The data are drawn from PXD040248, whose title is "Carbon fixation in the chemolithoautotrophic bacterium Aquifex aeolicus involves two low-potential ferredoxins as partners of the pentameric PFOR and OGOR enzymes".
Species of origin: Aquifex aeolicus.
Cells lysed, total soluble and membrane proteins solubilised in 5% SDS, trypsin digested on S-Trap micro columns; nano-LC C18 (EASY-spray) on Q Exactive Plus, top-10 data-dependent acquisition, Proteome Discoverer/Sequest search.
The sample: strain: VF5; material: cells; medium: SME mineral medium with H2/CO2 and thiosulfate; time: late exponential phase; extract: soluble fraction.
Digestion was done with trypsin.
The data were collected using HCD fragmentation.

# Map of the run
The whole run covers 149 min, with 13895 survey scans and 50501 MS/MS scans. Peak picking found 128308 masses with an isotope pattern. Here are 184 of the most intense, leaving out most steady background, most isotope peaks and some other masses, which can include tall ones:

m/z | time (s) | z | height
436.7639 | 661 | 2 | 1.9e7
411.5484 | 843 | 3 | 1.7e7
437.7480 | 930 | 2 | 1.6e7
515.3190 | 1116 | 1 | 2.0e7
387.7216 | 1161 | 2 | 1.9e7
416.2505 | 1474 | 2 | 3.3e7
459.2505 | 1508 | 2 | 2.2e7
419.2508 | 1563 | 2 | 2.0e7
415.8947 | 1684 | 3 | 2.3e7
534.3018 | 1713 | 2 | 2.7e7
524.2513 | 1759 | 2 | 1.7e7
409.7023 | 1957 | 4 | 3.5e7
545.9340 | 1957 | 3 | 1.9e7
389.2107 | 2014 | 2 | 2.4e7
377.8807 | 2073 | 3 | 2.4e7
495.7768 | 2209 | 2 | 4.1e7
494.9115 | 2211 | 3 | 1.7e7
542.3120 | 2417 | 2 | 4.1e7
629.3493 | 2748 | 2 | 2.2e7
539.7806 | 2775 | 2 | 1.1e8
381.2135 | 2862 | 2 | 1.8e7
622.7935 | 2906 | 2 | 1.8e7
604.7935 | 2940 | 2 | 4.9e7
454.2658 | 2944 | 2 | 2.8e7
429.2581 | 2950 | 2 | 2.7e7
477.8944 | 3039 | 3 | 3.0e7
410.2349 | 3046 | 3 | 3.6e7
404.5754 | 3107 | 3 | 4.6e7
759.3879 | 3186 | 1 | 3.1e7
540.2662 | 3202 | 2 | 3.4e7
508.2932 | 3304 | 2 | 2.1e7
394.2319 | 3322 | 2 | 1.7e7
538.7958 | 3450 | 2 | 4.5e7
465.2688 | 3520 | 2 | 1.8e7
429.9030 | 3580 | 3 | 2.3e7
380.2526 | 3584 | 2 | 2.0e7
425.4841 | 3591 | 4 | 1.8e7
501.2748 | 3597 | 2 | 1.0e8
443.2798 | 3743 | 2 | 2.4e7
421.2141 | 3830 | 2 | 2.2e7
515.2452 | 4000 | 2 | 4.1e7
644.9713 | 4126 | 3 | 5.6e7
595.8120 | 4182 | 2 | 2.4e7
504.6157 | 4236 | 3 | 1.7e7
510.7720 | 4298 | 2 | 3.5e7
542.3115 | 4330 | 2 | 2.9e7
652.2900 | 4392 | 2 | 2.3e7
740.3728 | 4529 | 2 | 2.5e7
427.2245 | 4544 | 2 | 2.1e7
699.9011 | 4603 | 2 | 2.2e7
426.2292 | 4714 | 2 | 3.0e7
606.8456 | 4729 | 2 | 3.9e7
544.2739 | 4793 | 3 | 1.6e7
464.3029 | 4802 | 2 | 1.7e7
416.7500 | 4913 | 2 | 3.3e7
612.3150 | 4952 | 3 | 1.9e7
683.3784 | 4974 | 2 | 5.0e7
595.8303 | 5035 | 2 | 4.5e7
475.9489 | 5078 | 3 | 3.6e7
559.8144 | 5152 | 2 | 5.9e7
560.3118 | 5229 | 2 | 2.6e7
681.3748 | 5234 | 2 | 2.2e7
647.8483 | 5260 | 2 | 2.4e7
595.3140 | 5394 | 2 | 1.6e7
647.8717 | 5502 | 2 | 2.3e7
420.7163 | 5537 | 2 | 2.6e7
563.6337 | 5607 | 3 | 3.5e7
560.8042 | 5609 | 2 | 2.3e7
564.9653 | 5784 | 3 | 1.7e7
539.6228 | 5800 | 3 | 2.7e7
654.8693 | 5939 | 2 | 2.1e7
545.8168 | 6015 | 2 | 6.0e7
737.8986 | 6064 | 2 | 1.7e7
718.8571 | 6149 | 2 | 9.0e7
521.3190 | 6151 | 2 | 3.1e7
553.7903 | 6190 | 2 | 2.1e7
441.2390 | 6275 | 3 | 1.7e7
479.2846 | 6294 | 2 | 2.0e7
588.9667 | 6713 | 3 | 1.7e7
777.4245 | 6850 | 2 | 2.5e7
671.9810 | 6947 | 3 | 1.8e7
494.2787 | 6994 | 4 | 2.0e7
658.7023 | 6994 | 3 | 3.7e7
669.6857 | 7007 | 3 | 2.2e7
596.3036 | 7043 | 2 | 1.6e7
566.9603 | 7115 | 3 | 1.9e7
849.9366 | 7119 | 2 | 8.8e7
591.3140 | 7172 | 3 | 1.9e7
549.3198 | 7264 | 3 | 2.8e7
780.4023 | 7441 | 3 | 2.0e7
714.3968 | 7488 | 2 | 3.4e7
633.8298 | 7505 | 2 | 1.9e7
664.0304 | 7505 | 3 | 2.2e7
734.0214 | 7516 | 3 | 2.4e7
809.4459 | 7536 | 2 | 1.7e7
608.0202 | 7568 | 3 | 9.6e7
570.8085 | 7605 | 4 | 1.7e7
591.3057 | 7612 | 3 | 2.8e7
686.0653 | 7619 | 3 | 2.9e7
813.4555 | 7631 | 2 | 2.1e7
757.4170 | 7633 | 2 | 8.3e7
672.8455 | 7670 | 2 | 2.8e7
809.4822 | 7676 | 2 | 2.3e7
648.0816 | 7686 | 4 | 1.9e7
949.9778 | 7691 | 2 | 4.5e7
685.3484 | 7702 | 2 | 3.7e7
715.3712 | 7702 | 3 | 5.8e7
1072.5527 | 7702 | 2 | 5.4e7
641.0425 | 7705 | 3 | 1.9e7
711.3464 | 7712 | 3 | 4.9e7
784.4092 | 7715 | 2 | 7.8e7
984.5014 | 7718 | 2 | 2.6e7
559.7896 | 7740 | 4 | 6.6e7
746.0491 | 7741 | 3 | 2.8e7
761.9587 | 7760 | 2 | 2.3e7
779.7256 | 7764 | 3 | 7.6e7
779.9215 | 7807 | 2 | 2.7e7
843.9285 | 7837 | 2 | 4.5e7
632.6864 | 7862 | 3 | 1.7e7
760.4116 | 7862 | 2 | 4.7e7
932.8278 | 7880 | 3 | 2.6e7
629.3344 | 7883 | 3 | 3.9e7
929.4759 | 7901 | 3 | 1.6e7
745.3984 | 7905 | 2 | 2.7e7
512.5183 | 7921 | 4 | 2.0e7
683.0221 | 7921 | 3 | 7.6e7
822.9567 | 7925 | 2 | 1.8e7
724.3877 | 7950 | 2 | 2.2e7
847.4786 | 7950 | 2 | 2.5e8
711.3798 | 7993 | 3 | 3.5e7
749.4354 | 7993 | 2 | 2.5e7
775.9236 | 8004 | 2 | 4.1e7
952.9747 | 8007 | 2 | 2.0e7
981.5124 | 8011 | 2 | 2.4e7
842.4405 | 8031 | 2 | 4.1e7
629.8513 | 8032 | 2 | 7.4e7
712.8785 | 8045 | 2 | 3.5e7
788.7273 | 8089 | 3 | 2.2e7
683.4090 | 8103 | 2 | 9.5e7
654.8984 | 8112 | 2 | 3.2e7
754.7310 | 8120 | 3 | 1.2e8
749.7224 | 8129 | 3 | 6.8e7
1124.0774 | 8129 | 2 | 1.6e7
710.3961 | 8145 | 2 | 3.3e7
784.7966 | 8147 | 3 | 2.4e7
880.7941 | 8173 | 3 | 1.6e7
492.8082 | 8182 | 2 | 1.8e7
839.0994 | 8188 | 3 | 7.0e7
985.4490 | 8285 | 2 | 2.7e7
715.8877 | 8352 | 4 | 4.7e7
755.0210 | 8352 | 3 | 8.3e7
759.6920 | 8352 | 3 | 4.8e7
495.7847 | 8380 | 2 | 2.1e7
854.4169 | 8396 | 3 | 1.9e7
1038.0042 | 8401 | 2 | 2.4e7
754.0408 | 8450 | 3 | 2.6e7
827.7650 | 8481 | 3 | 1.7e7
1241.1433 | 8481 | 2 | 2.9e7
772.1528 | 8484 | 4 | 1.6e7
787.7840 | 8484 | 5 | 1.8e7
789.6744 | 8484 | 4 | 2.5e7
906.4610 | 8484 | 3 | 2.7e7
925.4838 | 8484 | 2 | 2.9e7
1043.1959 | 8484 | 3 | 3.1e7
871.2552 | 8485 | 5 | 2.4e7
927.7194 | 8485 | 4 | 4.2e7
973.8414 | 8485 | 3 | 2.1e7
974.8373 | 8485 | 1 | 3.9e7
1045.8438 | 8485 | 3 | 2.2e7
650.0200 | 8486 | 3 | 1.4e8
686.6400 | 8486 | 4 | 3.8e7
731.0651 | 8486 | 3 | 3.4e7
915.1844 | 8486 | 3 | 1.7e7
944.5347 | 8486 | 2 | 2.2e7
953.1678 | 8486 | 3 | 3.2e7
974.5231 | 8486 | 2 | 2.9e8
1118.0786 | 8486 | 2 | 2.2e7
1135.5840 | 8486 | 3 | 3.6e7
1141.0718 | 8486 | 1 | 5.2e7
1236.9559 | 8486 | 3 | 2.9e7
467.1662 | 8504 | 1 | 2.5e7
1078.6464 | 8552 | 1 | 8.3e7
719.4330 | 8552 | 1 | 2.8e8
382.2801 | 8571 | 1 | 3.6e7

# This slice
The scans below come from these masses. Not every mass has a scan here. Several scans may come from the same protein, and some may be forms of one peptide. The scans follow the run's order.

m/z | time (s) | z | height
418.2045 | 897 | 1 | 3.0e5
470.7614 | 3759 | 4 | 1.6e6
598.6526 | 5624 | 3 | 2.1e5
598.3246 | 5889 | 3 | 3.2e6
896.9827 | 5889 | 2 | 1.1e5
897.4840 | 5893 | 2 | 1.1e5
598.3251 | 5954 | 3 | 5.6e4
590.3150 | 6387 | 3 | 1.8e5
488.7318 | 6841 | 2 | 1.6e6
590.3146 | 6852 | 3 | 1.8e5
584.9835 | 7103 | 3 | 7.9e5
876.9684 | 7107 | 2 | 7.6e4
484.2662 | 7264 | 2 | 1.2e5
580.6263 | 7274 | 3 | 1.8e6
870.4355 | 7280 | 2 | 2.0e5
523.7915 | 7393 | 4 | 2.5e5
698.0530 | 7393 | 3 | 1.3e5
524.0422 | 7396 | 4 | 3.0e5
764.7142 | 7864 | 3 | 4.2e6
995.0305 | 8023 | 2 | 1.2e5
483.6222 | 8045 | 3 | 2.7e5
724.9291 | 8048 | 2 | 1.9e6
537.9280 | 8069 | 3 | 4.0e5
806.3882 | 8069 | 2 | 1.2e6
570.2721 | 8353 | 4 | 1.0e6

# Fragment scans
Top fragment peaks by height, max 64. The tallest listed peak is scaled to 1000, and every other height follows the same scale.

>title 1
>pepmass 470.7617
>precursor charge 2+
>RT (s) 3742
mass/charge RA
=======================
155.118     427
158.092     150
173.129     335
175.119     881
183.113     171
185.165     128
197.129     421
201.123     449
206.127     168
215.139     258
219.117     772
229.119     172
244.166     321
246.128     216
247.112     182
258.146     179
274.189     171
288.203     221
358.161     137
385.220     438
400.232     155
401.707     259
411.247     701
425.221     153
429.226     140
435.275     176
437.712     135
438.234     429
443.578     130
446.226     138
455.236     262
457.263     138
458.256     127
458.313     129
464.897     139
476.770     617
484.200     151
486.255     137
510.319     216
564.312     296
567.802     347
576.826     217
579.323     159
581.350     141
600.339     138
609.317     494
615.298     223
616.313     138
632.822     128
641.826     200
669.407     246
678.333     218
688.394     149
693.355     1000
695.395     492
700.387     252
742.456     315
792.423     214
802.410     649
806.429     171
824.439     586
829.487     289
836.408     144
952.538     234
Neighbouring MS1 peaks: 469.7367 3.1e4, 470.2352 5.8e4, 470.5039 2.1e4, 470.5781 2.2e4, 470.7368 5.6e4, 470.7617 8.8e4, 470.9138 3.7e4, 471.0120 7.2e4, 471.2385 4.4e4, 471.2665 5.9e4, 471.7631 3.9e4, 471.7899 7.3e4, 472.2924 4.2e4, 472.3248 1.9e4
Best candidate: unknown
Several fragments fit a peptide of similar m/z: KEDIEITVKENAVHVR, 4+, precursor 470.76. Ions: 175.119 -> y1, 258.146 -> b2, 274.189 -> y2, 411.247 -> y3, 486.255 -> b4, 581.350 -> y5, 615.298 -> b5, 695.395 -> y6, 824.439 -> y7, 952.538 -> y8

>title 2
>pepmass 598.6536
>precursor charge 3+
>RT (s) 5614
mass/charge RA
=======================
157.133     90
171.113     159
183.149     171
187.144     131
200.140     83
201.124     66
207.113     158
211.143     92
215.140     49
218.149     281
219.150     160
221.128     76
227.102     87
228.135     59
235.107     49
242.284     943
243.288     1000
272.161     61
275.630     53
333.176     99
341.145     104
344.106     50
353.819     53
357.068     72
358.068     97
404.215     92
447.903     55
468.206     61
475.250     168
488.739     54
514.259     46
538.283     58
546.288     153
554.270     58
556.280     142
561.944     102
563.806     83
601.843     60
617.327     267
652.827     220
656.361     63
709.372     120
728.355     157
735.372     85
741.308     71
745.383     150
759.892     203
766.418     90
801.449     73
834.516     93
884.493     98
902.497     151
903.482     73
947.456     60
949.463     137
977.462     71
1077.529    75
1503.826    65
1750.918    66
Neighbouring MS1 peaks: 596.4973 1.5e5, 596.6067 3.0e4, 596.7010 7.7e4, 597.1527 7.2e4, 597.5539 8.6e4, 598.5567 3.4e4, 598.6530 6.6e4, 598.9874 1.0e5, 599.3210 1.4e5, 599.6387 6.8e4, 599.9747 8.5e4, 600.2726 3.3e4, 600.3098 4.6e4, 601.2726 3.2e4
Best candidate: FVKPSIETFQAAAAN[+0.9840]AK [99%]
Protein: Phosphate-binding protein (pstS, O67815)
Assigned peaks: 200.140 -> y2-H2O, 201.124 -> y2-NH3, 218.149 -> y2, 219.150 -> a2, 228.135 -> b4-NH3++, 333.176 -> y3, 404.215 -> y4, 475.250 -> y5, 488.739 -> y10-NH3++, 546.288 -> y6, 617.327 -> y7, 652.827 -> y13-H2O++, 728.355 -> y8-NH3, 745.383 -> y8, 801.449 -> b7, 884.493 -> b8-H2O, 902.497 -> b8

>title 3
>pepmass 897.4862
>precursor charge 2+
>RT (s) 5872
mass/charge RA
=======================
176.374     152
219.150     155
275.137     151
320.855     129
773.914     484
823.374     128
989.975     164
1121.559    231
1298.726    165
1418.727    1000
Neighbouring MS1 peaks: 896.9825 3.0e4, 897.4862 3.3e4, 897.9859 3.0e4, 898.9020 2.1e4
Best candidate: FVKPSIETFQAAAANAK isolated at M+1 [60%]; or another sequence or form [40%]
Protein: Phosphate-binding protein (pstS, O67815), if the peptide is right
Assigned peaks: 219.150 -> a2, 773.914 -> y15++, 1121.559 -> y11, 1418.727 -> y14

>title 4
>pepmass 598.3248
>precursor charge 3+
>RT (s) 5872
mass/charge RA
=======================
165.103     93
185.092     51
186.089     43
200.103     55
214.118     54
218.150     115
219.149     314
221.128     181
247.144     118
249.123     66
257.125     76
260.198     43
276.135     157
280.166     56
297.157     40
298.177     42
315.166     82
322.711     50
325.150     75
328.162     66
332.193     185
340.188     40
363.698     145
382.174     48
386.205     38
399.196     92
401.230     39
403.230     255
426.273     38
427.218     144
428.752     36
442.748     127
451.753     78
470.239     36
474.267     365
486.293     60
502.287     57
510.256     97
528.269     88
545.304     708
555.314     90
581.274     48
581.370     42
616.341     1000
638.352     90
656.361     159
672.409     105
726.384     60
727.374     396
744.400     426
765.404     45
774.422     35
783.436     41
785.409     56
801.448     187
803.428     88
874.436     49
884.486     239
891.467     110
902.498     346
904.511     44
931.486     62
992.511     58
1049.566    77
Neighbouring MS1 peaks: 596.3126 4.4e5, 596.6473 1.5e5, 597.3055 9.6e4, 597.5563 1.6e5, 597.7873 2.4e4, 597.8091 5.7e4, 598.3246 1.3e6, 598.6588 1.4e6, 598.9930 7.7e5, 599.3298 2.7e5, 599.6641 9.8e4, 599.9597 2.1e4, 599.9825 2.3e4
Relative to scan 2, this peptide measures about 0.99 Da lighter. Recurring here: scan 2's b7, b8 and y2. Shifted by that mass: scan 2's y3 to 332.193, y4 to 403.230, y5 to 474.267, y6 to 545.304, y7 to 616.341.
Best candidate: FVKPSIETFQAAAANAK [99%]
Protein: Phosphate-binding protein (pstS, O67815)
Assigned peaks: 185.092 -> internal-PS, 186.089 -> internal-AN, 200.103 -> internal-QA, 214.118 -> internal-AAA, 218.150 -> y2, 219.149 -> a2, 221.128 -> internal-TF-CO, 247.144 -> b2, 249.123 -> internal-TF, 257.125 -> internal-AAN, 276.135 -> internal-FQ, 280.166 -> b5++, 298.177 -> internal-PSI, 315.166 -> y3-NH3, 328.162 -> internal-AAAN, 332.193 -> y3, 386.205 -> y4-NH3, 401.230 -> b7++, 403.230 -> y4, 426.273 -> internal-KPSI, 427.218 -> internal-PSIE, 442.748 -> b8-H2O++, 451.753 -> b8++, 474.267 -> y5, 528.269 -> internal-PSIET, 545.304 -> y6, 616.341 -> y7, 672.409 -> b6, 727.374 -> y8-NH3, 744.400 -> y8, 765.404 -> y15-NH3++, 783.436 -> b7-H2O, 801.448 -> b7, 874.436 -> y9-NH3, 884.486 -> b8-H2O, 891.467 -> y9, 902.498 -> b8, 992.511 -> y10, 1049.566 -> b9

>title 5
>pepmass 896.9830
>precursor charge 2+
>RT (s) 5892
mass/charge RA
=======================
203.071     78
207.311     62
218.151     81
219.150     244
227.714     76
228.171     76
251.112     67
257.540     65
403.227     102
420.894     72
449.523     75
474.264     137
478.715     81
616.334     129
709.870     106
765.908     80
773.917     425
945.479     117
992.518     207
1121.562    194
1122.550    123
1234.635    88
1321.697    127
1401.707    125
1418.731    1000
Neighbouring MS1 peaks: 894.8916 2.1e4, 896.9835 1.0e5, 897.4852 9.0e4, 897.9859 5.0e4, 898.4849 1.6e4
The same neutral mass as scan 4, in a different charge state and at about the same time. Shared peaks include that scan's y2, y4, y5 and y10.
Best candidate: FVKPSIETFQAAAANAK [99%]
Protein: Phosphate-binding protein (pstS, O67815)
Assigned peaks: 218.151 -> y2, 219.150 -> a2, 228.171 -> internal-VK, 403.227 -> y4, 474.264 -> y5, 709.870 -> y14++, 773.917 -> y15++, 992.518 -> y10, 1121.562 -> y11, 1234.635 -> y12, 1401.707 -> y14-NH3, 1418.731 -> y14

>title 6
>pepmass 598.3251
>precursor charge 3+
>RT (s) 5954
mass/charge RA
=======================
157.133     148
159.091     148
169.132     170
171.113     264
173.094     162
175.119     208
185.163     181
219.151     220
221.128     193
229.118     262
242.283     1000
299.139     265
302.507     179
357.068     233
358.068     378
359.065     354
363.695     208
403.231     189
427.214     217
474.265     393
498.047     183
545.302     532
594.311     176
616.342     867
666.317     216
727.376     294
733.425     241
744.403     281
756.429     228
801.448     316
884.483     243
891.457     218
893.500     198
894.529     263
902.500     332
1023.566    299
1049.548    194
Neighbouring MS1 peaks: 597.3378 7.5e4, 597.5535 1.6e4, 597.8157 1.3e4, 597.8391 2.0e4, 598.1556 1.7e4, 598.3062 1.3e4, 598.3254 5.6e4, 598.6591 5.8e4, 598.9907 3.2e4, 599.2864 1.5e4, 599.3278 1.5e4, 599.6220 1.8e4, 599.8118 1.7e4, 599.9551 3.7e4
The same precursor as scan 4. The peaks in common include that scan's b8, b9, y4, y5, y6, y7, y8 and y9.
Best candidate: FVKPSIETFQAAAANAK [90%]
Protein: Phosphate-binding protein (pstS, O67815)
Assigned peaks: 219.151 -> a2, 403.231 -> y4, 427.214 -> internal-PSIE, 474.265 -> y5, 545.302 -> y6, 616.342 -> y7, 727.376 -> y8-NH3, 744.403 -> y8, 801.448 -> b7, 884.483 -> b8-H2O, 891.457 -> y9, 902.500 -> b8, 1049.548 -> b9

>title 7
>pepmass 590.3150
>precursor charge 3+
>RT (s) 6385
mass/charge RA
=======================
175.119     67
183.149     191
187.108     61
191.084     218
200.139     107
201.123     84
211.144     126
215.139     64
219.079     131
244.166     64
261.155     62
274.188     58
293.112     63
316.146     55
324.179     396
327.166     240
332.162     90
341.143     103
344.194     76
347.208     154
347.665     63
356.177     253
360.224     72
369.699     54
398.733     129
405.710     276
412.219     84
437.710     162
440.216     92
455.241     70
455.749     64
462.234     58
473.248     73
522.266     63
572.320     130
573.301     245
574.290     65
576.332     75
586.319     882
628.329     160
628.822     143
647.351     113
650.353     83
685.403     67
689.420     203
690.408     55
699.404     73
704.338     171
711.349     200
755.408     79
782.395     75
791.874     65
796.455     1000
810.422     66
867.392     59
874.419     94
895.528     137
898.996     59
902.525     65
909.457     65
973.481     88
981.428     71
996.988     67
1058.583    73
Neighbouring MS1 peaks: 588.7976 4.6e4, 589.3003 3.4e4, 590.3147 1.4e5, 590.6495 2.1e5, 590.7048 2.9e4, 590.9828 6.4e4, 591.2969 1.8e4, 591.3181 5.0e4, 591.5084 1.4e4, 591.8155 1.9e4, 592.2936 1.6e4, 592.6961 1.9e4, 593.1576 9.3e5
Best candidate: M[+15.9949]AIELHYVPLPENVK [99%]
Protein: Phosphate-binding protein (pstS, O67815)
Assigned peaks: 183.149 -> internal-PL-CO, 191.084 -> a2, 211.144 -> internal-PL, 219.079 -> b2, 332.162 -> b3, 341.143 -> internal-PEN, 356.177 -> b6++, 360.224 -> y3, 398.733 -> y7++, 437.710 -> b7++, 440.216 -> internal-PENV, 574.290 -> b5, 586.319 -> y5, 647.351 -> b6-CH4SO, 650.353 -> internal-PLPENV, 699.404 -> y6, 711.349 -> b6, 796.455 -> y7, 874.419 -> b7, 895.528 -> y8, 973.481 -> b8, 1058.583 -> y9

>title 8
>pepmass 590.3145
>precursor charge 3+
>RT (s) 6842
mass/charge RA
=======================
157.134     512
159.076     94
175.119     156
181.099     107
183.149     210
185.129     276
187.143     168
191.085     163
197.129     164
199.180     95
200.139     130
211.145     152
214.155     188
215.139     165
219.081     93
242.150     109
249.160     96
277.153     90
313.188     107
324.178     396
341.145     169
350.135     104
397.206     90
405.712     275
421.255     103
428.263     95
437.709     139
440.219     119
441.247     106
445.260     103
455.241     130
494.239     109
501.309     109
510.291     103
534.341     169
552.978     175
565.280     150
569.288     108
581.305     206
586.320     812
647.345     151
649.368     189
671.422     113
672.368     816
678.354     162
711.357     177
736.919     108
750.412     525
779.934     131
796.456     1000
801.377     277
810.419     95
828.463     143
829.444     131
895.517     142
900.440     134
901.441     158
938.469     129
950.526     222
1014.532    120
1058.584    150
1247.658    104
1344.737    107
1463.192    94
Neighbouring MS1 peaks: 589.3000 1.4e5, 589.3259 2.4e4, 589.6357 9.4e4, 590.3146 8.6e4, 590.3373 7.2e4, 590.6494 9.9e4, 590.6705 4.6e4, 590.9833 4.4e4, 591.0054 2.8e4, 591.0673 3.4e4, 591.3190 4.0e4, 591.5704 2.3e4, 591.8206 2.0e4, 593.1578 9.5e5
The same precursor as scan 7, but 8 min later. Shared peaks include that scan's b2, b6, b7++, y5, y7, y8 and y9.
Best candidate: M[+15.9949]AIELHYVPLPENVK [90%]
Protein: Phosphate-binding protein (pstS, O67815)
Assigned peaks: 191.085 -> a2, 219.081 -> b2, 341.145 -> internal-PEN, 397.206 -> b4-CH4SO, 437.709 -> b7++, 510.291 -> b5-CH4SO, 569.288 -> y5-NH3, 586.320 -> y5, 711.357 -> b6, 796.456 -> y7, 810.419 -> b7-CH4SO, 895.517 -> y8, 1058.584 -> y9
Further peaks fit a co-eluting peptide: LPSKPPAQSITDIVFR, 3+, precursor 590.34. Ions: 175.119 -> y1, 211.145 -> b2, 421.255 -> y3, 534.341 -> y4, 649.368 -> y5, 750.412 -> y6, 950.526 -> y8

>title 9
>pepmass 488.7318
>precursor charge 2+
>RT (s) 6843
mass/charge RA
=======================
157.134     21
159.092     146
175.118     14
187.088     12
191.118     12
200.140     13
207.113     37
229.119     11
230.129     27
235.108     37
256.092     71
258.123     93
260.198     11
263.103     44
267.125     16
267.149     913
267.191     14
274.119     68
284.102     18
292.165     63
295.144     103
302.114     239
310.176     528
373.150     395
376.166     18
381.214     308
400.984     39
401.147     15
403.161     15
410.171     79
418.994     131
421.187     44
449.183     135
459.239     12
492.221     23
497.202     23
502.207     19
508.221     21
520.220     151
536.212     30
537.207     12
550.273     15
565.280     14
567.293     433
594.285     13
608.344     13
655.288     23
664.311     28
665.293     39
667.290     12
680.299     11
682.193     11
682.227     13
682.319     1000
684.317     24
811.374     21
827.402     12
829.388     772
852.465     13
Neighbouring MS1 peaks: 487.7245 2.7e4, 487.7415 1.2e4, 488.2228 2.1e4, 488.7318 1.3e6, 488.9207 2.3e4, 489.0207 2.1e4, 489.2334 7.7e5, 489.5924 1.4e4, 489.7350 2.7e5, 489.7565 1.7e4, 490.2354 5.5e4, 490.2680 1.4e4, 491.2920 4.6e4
Best candidate: FFDWAYK [99%]
Protein: Phosphate-binding protein (pstS, O67815)
Assigned peaks: 159.092 -> immonium W, 207.113 -> internal-AY-CO, 230.129 -> internal-WA-CO, 235.108 -> internal-AY, 258.123 -> internal-WA, 263.103 -> internal-FD, 267.149 -> a2, 274.119 -> internal-DW-CO, 292.165 -> y2-H2O, 295.144 -> b2, 302.114 -> internal-DW, 310.176 -> y2, 373.150 -> internal-DWA, 381.214 -> y3, 410.171 -> b3, 421.187 -> internal-WAY, 449.183 -> internal-FDW, 520.220 -> internal-FDWA, 536.212 -> internal-DWAY, 567.293 -> y4, 664.311 -> y5-H2O, 665.293 -> y5-NH3, 667.290 -> b5, 682.319 -> y5, 811.374 -> y6-H2O, 829.388 -> y6

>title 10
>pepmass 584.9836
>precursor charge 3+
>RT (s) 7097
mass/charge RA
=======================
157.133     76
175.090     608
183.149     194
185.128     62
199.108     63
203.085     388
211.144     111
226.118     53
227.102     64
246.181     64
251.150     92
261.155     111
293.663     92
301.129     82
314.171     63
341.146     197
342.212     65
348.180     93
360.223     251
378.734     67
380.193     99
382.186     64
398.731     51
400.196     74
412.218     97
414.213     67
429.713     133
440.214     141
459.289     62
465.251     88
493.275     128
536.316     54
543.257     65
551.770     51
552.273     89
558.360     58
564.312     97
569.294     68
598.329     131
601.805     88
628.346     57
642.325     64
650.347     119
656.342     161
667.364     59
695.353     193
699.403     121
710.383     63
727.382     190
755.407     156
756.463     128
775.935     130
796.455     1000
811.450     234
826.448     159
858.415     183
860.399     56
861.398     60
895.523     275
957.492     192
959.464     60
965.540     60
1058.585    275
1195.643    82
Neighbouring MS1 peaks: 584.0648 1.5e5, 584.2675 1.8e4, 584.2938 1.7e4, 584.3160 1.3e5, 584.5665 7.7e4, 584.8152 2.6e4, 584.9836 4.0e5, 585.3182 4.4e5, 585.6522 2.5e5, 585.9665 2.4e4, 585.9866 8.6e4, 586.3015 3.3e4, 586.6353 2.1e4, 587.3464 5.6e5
Compared with scan 8, this peptide measures about 15.99 Da lighter. Recurring here: scan 8's y7, y8 and y9. Moved by the same mass, divided by the ion's charge: that scan's b2 to 203.085, b6 to 695.353, b7++ to 429.713.
Best candidate: MAIELHYVPLPENVK [99%]
Protein: Phosphate-binding protein (pstS, O67815)
Assigned peaks: 157.133 -> internal-AI-CO, 175.090 -> a2, 183.149 -> internal-PL-CO, 185.128 -> internal-AI, 199.108 -> internal-PE-CO, 203.085 -> b2, 211.144 -> internal-PL, 227.102 -> internal-PE, 246.181 -> y2, 251.150 -> internal-LH, 293.663 -> y5++, 301.129 -> internal-HY, 314.171 -> internal-AIE, 341.146 -> internal-PEN, 342.212 -> y3-H2O, 348.180 -> b6++, 360.223 -> y3, 380.193 -> internal-ELH, 398.731 -> y7++, 400.196 -> internal-HYV, 414.213 -> internal-LHY, 429.713 -> b7++, 440.214 -> internal-PENV, 493.275 -> internal-IELH, 543.257 -> internal-ELHY, 569.294 -> y5-NH3, 598.329 -> y10++, 650.347 -> internal-PLPENV, 695.353 -> b6, 699.403 -> y6, 710.383 -> y12-H2O++, 775.935 -> y13++, 796.455 -> y7, 811.450 -> y14++, 858.415 -> b7, 895.523 -> y8, 957.492 -> b8, 1058.585 -> y9, 1195.643 -> y10

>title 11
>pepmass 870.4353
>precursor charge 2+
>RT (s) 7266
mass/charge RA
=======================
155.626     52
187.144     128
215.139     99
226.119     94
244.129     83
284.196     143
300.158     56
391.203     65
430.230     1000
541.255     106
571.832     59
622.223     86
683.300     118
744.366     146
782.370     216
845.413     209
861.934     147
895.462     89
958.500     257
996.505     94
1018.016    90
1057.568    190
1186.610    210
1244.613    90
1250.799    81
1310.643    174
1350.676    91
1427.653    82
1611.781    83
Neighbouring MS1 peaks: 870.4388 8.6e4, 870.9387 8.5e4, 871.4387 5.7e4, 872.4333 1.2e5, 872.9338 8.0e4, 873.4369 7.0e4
Best candidate: KDFYEVLTWQPGEK [99%]
Protein: Phosphate-binding protein (pstS, O67815)
Assigned peaks: 187.144 -> internal-LT-CO, 215.139 -> internal-LT, 226.119 -> b2-H2O, 244.129 -> b2, 391.203 -> b3, 430.230 -> y4, 541.255 -> y5-NH3, 683.300 -> b5, 744.366 -> y6, 782.370 -> b6, 845.413 -> y7, 861.934 -> prec-NH3++, 895.462 -> b7, 958.500 -> y8, 996.505 -> b8, 1057.568 -> y9, 1186.610 -> y10, 1310.643 -> b10, 1611.781 -> y13

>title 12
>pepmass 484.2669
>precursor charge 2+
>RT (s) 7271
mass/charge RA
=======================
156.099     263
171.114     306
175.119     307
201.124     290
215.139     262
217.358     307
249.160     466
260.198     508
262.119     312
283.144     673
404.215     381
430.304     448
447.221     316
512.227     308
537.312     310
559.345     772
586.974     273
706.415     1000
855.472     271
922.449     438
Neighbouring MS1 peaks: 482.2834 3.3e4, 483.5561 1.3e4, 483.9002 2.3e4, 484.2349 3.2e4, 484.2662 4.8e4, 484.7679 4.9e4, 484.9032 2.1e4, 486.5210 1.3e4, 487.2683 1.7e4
Best candidate: GGFFEGILK [99%]
Protein: p-aminobenzoate synthetase (pabB, O67217)
Assigned peaks: 260.198 -> y2, 262.119 -> b3, 430.304 -> y4, 447.221 -> internal-FEGI, 559.345 -> y5, 706.415 -> y6

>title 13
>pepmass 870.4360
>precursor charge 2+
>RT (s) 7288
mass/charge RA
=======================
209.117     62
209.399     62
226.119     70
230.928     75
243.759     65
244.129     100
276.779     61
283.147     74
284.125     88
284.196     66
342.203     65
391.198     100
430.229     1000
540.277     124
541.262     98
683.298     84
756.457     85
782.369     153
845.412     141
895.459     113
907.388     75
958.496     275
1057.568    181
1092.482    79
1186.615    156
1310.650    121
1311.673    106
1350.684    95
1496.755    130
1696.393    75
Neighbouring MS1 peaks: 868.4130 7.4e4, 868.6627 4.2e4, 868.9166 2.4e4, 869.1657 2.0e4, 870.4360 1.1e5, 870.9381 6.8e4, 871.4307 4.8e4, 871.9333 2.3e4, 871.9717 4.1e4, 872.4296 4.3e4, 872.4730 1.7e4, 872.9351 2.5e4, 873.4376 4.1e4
Same precursor as scan 11 and at about the same time. Shared peaks include that scan's b6, b7, b10, y4, y7, y8, y9 and y10.
Best candidate: KDFYEVLTWQPGEK [99%]
Protein: Phosphate-binding protein (pstS, O67815)
Assigned peaks: 226.119 -> b2-H2O, 244.129 -> b2, 284.125 -> internal-PGE, 342.203 -> internal-EVL, 391.198 -> b3, 430.229 -> y4, 540.277 -> y5-H2O, 541.262 -> y5-NH3, 683.298 -> b5, 782.369 -> b6, 845.412 -> y7, 895.459 -> b7, 958.496 -> y8, 1057.568 -> y9, 1186.615 -> y10, 1310.650 -> b10, 1496.755 -> y12

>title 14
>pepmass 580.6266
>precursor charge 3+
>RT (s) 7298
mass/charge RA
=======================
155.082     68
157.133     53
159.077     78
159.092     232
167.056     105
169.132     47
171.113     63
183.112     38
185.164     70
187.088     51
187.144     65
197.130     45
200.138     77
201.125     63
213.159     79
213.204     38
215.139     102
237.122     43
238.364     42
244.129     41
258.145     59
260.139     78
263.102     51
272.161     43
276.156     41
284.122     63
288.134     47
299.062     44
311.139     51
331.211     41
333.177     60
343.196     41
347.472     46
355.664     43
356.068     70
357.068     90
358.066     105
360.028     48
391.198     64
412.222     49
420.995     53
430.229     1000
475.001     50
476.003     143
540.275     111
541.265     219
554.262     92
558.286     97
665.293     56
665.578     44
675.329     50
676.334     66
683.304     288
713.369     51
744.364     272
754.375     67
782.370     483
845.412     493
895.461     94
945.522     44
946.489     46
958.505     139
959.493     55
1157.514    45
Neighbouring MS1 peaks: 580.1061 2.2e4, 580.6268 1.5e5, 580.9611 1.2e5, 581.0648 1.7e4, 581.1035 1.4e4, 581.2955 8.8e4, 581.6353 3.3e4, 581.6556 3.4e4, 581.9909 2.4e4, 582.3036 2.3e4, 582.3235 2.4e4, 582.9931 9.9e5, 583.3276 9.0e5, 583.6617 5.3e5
Same neutral mass as scan 13, in a different charge state and at about the same time. The peaks in common include that scan's b2, b3, b5, b6, b7, y4, y7 and y8.
Best candidate: KDFYEVLTWQPGEK [99%]
Protein: Phosphate-binding protein (pstS, O67815)
Assigned peaks: 155.082 -> internal-PG, 159.092 -> immonium W, 185.164 -> internal-VL-CO, 187.144 -> internal-LT-CO, 197.130 -> internal-LT-H2O, 213.159 -> internal-VL, 215.139 -> internal-LT, 244.129 -> b2, 258.145 -> y2-H2O, 260.139 -> internal-TW-CO, 263.102 -> internal-DF, 276.156 -> y2, 284.122 -> internal-PGE, 288.134 -> internal-TW, 311.139 -> internal-FY, 333.177 -> y3, 391.198 -> b3, 412.222 -> y4-H2O, 430.229 -> y4, 540.275 -> y5-H2O, 541.265 -> y5-NH3, 554.262 -> b4, 558.286 -> y5, 665.293 -> b5-H2O, 675.329 -> y11++, 683.304 -> b5, 744.364 -> y6, 754.375 -> a6, 782.370 -> b6, 845.412 -> y7, 895.461 -> b7, 958.505 -> y8

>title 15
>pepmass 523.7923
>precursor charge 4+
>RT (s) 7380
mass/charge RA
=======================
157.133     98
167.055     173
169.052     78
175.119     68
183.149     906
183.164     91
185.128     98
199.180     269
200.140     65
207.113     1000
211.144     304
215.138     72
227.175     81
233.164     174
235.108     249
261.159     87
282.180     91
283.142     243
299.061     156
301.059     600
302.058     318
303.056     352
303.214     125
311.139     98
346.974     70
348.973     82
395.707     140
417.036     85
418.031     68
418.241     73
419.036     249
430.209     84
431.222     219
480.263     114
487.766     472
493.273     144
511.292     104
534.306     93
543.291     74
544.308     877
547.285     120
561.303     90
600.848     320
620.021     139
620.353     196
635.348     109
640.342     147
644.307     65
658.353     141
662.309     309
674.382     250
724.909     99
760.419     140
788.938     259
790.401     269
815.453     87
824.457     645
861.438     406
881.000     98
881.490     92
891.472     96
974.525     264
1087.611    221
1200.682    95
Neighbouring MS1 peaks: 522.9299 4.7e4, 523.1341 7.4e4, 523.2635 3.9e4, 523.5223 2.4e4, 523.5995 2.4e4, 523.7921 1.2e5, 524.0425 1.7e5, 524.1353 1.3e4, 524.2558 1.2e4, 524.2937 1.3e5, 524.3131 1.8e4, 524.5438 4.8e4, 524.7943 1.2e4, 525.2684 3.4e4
Best candidate: AYPIAGATFILLAKDEDRK [99%]
Protein: Phosphate-binding protein (pstS, O67815)
Assigned peaks: 157.133 -> internal-IA-CO, 183.149 -> internal-PI-CO, 185.128 -> internal-IA, 199.180 -> internal-IL-CO, 200.140 -> internal-AK, 207.113 -> a2, 211.144 -> internal-PI, 227.175 -> internal-IL, 233.164 -> internal-FI-CO, 235.108 -> b2, 261.159 -> internal-FI, 282.180 -> internal-PIA, 303.214 -> y2, 395.707 -> y6++, 418.241 -> y3, 431.222 -> y7++, 487.766 -> y8++, 544.308 -> y9++, 547.285 -> y4, 600.848 -> y10++, 620.021 -> y17+++, 620.353 -> y17+++ isotope, 644.307 -> y5-H2O, 662.309 -> y5, 674.382 -> y11++, 724.909 -> y12++, 760.419 -> y13++, 788.938 -> y14++, 790.401 -> y6, 815.453 -> y15-H2O++, 824.457 -> y15++, 861.438 -> y7, 881.000 -> y16++, 974.525 -> y8, 1087.611 -> y9, 1200.682 -> y10

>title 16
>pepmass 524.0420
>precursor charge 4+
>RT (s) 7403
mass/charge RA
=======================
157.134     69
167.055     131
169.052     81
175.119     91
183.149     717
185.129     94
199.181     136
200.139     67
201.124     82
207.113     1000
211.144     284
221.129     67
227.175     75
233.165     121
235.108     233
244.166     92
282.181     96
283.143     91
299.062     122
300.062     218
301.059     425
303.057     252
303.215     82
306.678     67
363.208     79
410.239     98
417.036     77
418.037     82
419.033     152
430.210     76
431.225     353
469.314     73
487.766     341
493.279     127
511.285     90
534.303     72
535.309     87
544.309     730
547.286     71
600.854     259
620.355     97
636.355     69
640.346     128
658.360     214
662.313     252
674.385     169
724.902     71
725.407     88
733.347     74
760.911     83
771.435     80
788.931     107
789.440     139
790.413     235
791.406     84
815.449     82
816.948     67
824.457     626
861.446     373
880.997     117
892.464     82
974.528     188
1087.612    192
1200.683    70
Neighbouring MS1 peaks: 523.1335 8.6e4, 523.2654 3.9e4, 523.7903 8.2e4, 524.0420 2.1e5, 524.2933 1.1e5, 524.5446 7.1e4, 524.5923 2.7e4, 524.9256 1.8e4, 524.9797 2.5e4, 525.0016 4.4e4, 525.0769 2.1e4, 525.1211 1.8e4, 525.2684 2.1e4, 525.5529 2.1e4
Best candidate: AYPIAGATFILLAKDEDRK isolated at M+1 [99%]
Protein: Phosphate-binding protein (pstS, O67815)
Assigned peaks: 157.134 -> internal-IA-CO, 183.149 -> internal-PI-CO, 185.129 -> internal-IA, 199.181 -> internal-IL-CO, 200.139 -> internal-AK, 207.113 -> a2, 211.144 -> internal-PI, 227.175 -> internal-IL, 235.108 -> b2, 282.181 -> internal-PIA, 303.215 -> y2, 363.208 -> y9+++, 410.239 -> internal-PIAGA, 431.225 -> y7++, 487.766 -> y8++, 511.285 -> internal-PIAGAT, 535.309 -> y9-H2O++, 544.309 -> y9++, 547.286 -> y4, 600.854 -> y10++, 662.313 -> y5, 674.385 -> y11++, 724.902 -> y12++, 725.407 -> y12++ isotope, 788.931 -> y14++, 790.413 -> y6, 815.449 -> y15-H2O++, 824.457 -> y15++, 861.446 -> y7, 880.997 -> y16++, 892.464 -> b9, 974.528 -> y8, 1087.612 -> y9, 1200.683 -> y10

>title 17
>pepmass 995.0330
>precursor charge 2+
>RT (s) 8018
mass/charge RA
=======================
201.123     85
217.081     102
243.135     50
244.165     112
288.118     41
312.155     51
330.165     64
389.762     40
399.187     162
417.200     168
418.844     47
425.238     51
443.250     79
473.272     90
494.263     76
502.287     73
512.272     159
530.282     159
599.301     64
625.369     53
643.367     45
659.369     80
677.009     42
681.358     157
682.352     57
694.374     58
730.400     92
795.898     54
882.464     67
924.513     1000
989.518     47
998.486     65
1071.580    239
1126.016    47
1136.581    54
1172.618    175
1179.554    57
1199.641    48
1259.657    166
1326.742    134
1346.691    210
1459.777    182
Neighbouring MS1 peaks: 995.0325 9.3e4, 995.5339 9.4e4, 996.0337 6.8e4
Best candidate: SLSEILSSTFPPASVTGAPK [95%]
Protein: p-aminobenzoate synthetase (pabB, O67217)
Assigned peaks: 201.123 -> b2, 217.081 -> internal-SE, 243.135 -> internal-EI, 244.165 -> y2, 312.155 -> internal-LSE-H2O, 330.165 -> internal-LSE, 399.187 -> b4-H2O, 417.200 -> b4, 443.250 -> internal-LSEI, 473.272 -> y5, 502.287 -> a5, 512.272 -> b5-H2O, 530.282 -> b5, 643.367 -> b6, 659.369 -> y7, 730.400 -> b7, 924.513 -> y10, 1071.580 -> y11, 1172.618 -> y12, 1259.657 -> b12, 1346.691 -> y14, 1459.777 -> y15

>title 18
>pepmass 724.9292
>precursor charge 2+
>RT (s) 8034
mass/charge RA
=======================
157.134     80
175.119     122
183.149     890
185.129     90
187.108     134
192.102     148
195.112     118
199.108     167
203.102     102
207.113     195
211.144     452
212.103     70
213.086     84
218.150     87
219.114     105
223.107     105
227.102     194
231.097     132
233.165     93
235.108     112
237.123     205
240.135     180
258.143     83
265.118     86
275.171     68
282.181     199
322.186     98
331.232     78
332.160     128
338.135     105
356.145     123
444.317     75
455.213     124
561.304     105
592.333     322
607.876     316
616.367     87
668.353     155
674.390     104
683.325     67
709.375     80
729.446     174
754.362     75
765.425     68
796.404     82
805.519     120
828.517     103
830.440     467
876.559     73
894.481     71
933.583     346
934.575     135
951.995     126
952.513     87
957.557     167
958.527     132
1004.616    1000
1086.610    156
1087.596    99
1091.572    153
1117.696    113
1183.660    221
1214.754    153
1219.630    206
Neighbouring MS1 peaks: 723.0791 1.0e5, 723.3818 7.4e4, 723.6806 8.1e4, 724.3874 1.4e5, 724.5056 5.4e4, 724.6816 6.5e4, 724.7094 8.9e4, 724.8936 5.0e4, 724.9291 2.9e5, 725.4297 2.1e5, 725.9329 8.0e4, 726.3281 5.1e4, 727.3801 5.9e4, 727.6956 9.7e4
Against scan 15, the neutral mass is about 643.30 Da lighter. The peaks in common include scan 15's b2. Shifted by that mass: that scan's y8 to 331.232 (y3 here), y9 to 444.317 (y4 here).
Best candidate: AYPIAGATFILLAK [99%]
Protein: Phosphate-binding protein (pstS, O67815)
Assigned peaks: 207.113 -> a2, 218.150 -> y2, 235.108 -> b2, 282.181 -> internal-PIA, 331.232 -> y3, 332.160 -> b3, 444.317 -> y4, 607.876 -> y12++, 805.519 -> y7, 876.559 -> y8, 933.583 -> y9, 1004.616 -> y10, 1117.696 -> y11, 1214.754 -> y12
Further peaks fit a co-eluting peptide: YTPEEVLDLIQK, 2+, precursor 724.39. Ions: 265.118 -> b2, 275.171 -> y2, 616.367 -> y5, 828.517 -> y7, 957.557 -> y8, 1086.610 -> y9, 1183.660 -> y10

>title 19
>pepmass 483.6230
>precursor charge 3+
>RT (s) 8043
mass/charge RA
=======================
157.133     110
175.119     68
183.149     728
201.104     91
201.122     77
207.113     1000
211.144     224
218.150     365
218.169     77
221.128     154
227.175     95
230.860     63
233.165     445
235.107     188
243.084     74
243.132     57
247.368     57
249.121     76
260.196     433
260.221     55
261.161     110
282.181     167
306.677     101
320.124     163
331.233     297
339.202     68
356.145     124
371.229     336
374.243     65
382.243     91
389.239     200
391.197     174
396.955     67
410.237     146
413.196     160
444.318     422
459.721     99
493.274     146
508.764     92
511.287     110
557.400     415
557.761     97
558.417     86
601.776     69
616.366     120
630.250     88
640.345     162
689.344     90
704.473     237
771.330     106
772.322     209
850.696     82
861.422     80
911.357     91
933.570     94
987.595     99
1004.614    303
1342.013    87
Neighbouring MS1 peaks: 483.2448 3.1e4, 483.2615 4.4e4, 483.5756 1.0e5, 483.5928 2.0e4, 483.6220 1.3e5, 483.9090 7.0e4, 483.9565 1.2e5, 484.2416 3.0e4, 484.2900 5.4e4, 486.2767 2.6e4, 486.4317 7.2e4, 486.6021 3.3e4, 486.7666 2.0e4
The same neutral mass as scan 18, in a different charge state and at about the same time. Shared peaks include that scan's b2, y2, y3, y4, y9 and y10.
Best candidate: AYPIAGATFILLAK [99%]
Protein: Phosphate-binding protein (pstS, O67815)
Assigned peaks: 201.122 -> y2-NH3, 207.113 -> a2, 218.150 -> y2, 235.107 -> b2, 282.181 -> internal-PIA, 331.233 -> y3, 339.202 -> internal-PIAG, 374.243 -> internal-FIL, 410.237 -> internal-PIAGA, 444.318 -> y4, 511.287 -> internal-PIAGAT, 557.400 -> y5, 704.473 -> y6, 933.570 -> y9, 987.595 -> y10-NH3, 1004.614 -> y10

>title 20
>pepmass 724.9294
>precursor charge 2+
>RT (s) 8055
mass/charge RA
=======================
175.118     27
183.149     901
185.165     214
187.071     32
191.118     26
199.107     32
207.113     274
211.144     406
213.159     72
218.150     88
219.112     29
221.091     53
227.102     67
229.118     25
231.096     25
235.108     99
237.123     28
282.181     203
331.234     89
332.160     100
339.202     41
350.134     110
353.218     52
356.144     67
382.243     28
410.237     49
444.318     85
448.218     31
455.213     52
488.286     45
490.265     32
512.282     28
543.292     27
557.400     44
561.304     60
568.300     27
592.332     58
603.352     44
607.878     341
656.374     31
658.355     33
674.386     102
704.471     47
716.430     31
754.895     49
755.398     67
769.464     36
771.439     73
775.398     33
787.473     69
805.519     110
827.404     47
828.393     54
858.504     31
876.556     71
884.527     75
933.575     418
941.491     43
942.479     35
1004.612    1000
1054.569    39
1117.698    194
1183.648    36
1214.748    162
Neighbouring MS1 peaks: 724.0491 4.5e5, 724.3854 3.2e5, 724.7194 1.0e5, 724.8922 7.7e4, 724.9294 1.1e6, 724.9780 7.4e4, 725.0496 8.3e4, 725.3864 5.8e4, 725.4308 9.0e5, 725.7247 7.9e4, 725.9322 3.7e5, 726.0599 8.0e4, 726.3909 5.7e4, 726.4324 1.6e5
The same precursor as scan 18 and at about the same time. Recurring here: scan 18's y4, y7, y8, y9, y10, y11, y12 and y12++.
Best candidate: AYPIAGATFILLAK [99%]
Protein: Phosphate-binding protein (pstS, O67815)
Assigned peaks: 183.149 -> internal-PI-CO, 207.113 -> a2, 211.144 -> internal-PI, 218.150 -> y2, 235.108 -> b2, 282.181 -> internal-PIA, 331.234 -> y3, 332.160 -> b3, 339.202 -> internal-PIAG, 410.237 -> internal-PIAGA, 444.318 -> y4, 557.400 -> y5, 607.878 -> y12++, 704.471 -> y6, 805.519 -> y7, 876.556 -> y8, 933.575 -> y9, 1004.612 -> y10, 1117.698 -> y11, 1214.748 -> y12

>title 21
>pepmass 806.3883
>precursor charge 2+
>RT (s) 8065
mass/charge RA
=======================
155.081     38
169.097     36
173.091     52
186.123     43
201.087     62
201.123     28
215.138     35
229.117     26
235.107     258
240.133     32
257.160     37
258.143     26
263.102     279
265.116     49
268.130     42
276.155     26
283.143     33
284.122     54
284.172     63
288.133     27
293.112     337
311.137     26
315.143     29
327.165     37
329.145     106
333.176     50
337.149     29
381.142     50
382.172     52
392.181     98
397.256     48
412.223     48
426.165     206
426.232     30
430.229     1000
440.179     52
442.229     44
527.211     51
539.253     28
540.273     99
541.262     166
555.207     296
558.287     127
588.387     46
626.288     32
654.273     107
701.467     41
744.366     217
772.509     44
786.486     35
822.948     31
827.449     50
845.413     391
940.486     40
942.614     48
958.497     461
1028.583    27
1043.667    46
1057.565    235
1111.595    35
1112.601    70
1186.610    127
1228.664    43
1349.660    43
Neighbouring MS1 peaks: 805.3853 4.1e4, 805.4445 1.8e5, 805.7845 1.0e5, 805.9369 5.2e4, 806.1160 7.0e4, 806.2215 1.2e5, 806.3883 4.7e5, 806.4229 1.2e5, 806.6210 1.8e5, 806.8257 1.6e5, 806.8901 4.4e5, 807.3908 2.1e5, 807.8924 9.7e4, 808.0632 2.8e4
Relative to scan 11, the neutral mass is about 128.09 Da lighter. Shared peaks include scan 11's y4, y6, y7, y8, y9 and y10. Moved by the same mass: scan 11's b3 to 263.102 (b2 here), b5 to 555.207 (b4 here), b6 to 654.273 (b5 here).
Best candidate: DFYEVLTWQPGEK [99%]
Protein: Phosphate-binding protein (pstS, O67815)
Assigned peaks: 155.081 -> internal-PG, 201.123 -> internal-EV-CO, 215.138 -> internal-LT, 229.117 -> internal-EV, 235.107 -> a2, 258.143 -> y2-H2O, 263.102 -> b2, 265.116 -> internal-YE-CO, 276.155 -> y2, 283.143 -> internal-FY-CO, 284.122 -> internal-PGE, 288.133 -> internal-TW, 293.112 -> internal-YE, 311.137 -> internal-FY, 315.143 -> internal-WQ, 333.176 -> y3, 392.181 -> internal-YEV, 412.223 -> y4-H2O, 426.165 -> b3, 430.229 -> y4, 440.179 -> internal-FYE, 527.211 -> a4, 539.253 -> internal-FYEV, 540.273 -> y5-H2O, 541.262 -> y5-NH3, 555.207 -> b4, 558.287 -> y5, 654.273 -> b5, 744.366 -> y6, 845.413 -> y7, 940.486 -> y8-H2O, 958.497 -> y8, 1057.565 -> y9, 1186.610 -> y10, 1349.660 -> y11

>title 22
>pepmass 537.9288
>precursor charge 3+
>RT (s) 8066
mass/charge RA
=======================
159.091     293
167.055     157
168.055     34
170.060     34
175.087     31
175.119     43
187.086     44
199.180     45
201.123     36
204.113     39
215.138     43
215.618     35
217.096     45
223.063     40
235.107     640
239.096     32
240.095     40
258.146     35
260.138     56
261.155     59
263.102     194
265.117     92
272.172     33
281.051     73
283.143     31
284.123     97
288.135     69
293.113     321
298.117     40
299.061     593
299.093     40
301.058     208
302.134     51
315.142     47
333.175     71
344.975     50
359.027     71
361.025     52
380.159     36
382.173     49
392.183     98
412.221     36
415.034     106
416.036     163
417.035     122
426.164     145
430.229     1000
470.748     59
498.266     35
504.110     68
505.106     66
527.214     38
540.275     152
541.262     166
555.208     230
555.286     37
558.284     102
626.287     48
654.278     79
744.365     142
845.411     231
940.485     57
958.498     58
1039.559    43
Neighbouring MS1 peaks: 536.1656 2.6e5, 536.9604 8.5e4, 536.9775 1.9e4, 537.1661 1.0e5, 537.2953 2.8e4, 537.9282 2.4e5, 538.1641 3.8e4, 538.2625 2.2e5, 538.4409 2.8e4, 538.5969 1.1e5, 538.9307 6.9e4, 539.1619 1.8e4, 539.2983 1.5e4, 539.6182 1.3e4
Same neutral mass as scan 21, at another charge and at about the same time. The peaks in common include that scan's b4, b5, y3, y4, y5, y6, y7 and y8.
Best candidate: DFYEVLTWQPGEK [99%]
Protein: Phosphate-binding protein (pstS, O67815)
Assigned peaks: 159.091 -> immonium W, 215.138 -> internal-LT, 215.618 -> y4++, 235.107 -> a2, 258.146 -> y2-H2O, 260.138 -> internal-TW-CO, 263.102 -> b2, 265.117 -> internal-YE-CO, 284.123 -> internal-PGE, 288.135 -> internal-TW, 293.113 -> internal-YE, 315.142 -> internal-WQ, 333.175 -> y3, 392.183 -> internal-YEV, 412.221 -> y4-H2O, 426.164 -> b3, 430.229 -> y4, 470.748 -> y8-H2O++, 527.214 -> a4, 540.275 -> y5-H2O, 541.262 -> y5-NH3, 555.208 -> b4, 558.284 -> y5, 654.278 -> b5, 744.365 -> y6, 845.411 -> y7, 940.485 -> y8-H2O, 958.498 -> y8, 1039.559 -> y9-H2O

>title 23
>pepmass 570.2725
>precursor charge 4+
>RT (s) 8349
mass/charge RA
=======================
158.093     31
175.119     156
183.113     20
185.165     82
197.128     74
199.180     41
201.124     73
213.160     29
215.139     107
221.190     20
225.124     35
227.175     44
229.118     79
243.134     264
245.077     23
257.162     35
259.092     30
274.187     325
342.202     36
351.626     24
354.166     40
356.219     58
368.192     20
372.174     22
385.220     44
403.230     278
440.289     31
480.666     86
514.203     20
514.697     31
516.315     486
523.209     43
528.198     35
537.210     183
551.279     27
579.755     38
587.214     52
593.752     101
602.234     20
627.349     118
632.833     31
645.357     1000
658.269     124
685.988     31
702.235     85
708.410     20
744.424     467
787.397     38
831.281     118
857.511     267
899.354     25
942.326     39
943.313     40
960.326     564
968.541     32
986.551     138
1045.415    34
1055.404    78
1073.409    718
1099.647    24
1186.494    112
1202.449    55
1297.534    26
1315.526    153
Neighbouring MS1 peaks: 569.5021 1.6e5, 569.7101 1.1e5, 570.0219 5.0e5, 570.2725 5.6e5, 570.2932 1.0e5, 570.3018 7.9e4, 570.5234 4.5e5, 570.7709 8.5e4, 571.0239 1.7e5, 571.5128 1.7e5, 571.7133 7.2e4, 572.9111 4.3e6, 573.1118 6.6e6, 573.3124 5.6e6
Best candidate: no reliable match

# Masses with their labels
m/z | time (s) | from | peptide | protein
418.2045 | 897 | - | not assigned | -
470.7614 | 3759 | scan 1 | not assigned | -
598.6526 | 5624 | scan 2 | FVKPSIETFQAAAAN[+0.9840]AK | pstS
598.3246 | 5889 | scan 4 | FVKPSIETFQAAAANAK | pstS
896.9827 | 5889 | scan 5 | FVKPSIETFQAAAANAK | pstS
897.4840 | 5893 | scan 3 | FVKPSIETFQAAAANAK isolated at M+1 (uncertain) | pstS, if the peptide is right
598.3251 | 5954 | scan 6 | FVKPSIETFQAAAANAK | pstS
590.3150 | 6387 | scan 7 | M[+15.9949]AIELHYVPLPENVK | pstS
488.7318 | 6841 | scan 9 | FFDWAYK | pstS
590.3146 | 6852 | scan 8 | M[+15.9949]AIELHYVPLPENVK | pstS
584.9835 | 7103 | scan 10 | MAIELHYVPLPENVK | pstS
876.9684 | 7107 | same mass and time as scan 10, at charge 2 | MAIELHYVPLPENVK | pstS
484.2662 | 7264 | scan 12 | GGFFEGILK | pabB
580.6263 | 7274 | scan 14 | KDFYEVLTWQPGEK | pstS
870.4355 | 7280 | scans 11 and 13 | KDFYEVLTWQPGEK | pstS
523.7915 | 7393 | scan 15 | AYPIAGATFILLAKDEDRK | pstS
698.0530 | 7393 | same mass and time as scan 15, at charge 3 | AYPIAGATFILLAKDEDRK | pstS
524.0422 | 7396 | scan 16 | AYPIAGATFILLAKDEDRK isolated at M+1 | pstS
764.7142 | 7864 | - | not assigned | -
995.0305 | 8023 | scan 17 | SLSEILSSTFPPASVTGAPK | pabB
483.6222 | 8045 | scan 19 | AYPIAGATFILLAK | pstS
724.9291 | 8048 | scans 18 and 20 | AYPIAGATFILLAK | pstS
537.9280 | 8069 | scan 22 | DFYEVLTWQPGEK | pstS
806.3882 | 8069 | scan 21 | DFYEVLTWQPGEK | pstS
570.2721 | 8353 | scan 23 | not assigned | -

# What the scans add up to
- Scans 2, 4, 5, 6, 7, 8, 9, 10, 11, 13, 14, 15, 16, 18, 19, 20, 21 and 22: 7 peptides of Phosphate-binding protein (pstS, O67815). These scans cover residues 237-253, 258-290, 299-305 and 310-324 of its 337 residues. Scan 3 may belong here too.
- Scans 12 and 17: 2 peptides of p-aminobenzoate synthetase (pabB, O67217). These scans cover residues 13-21 and 244-263 of its 348 residues.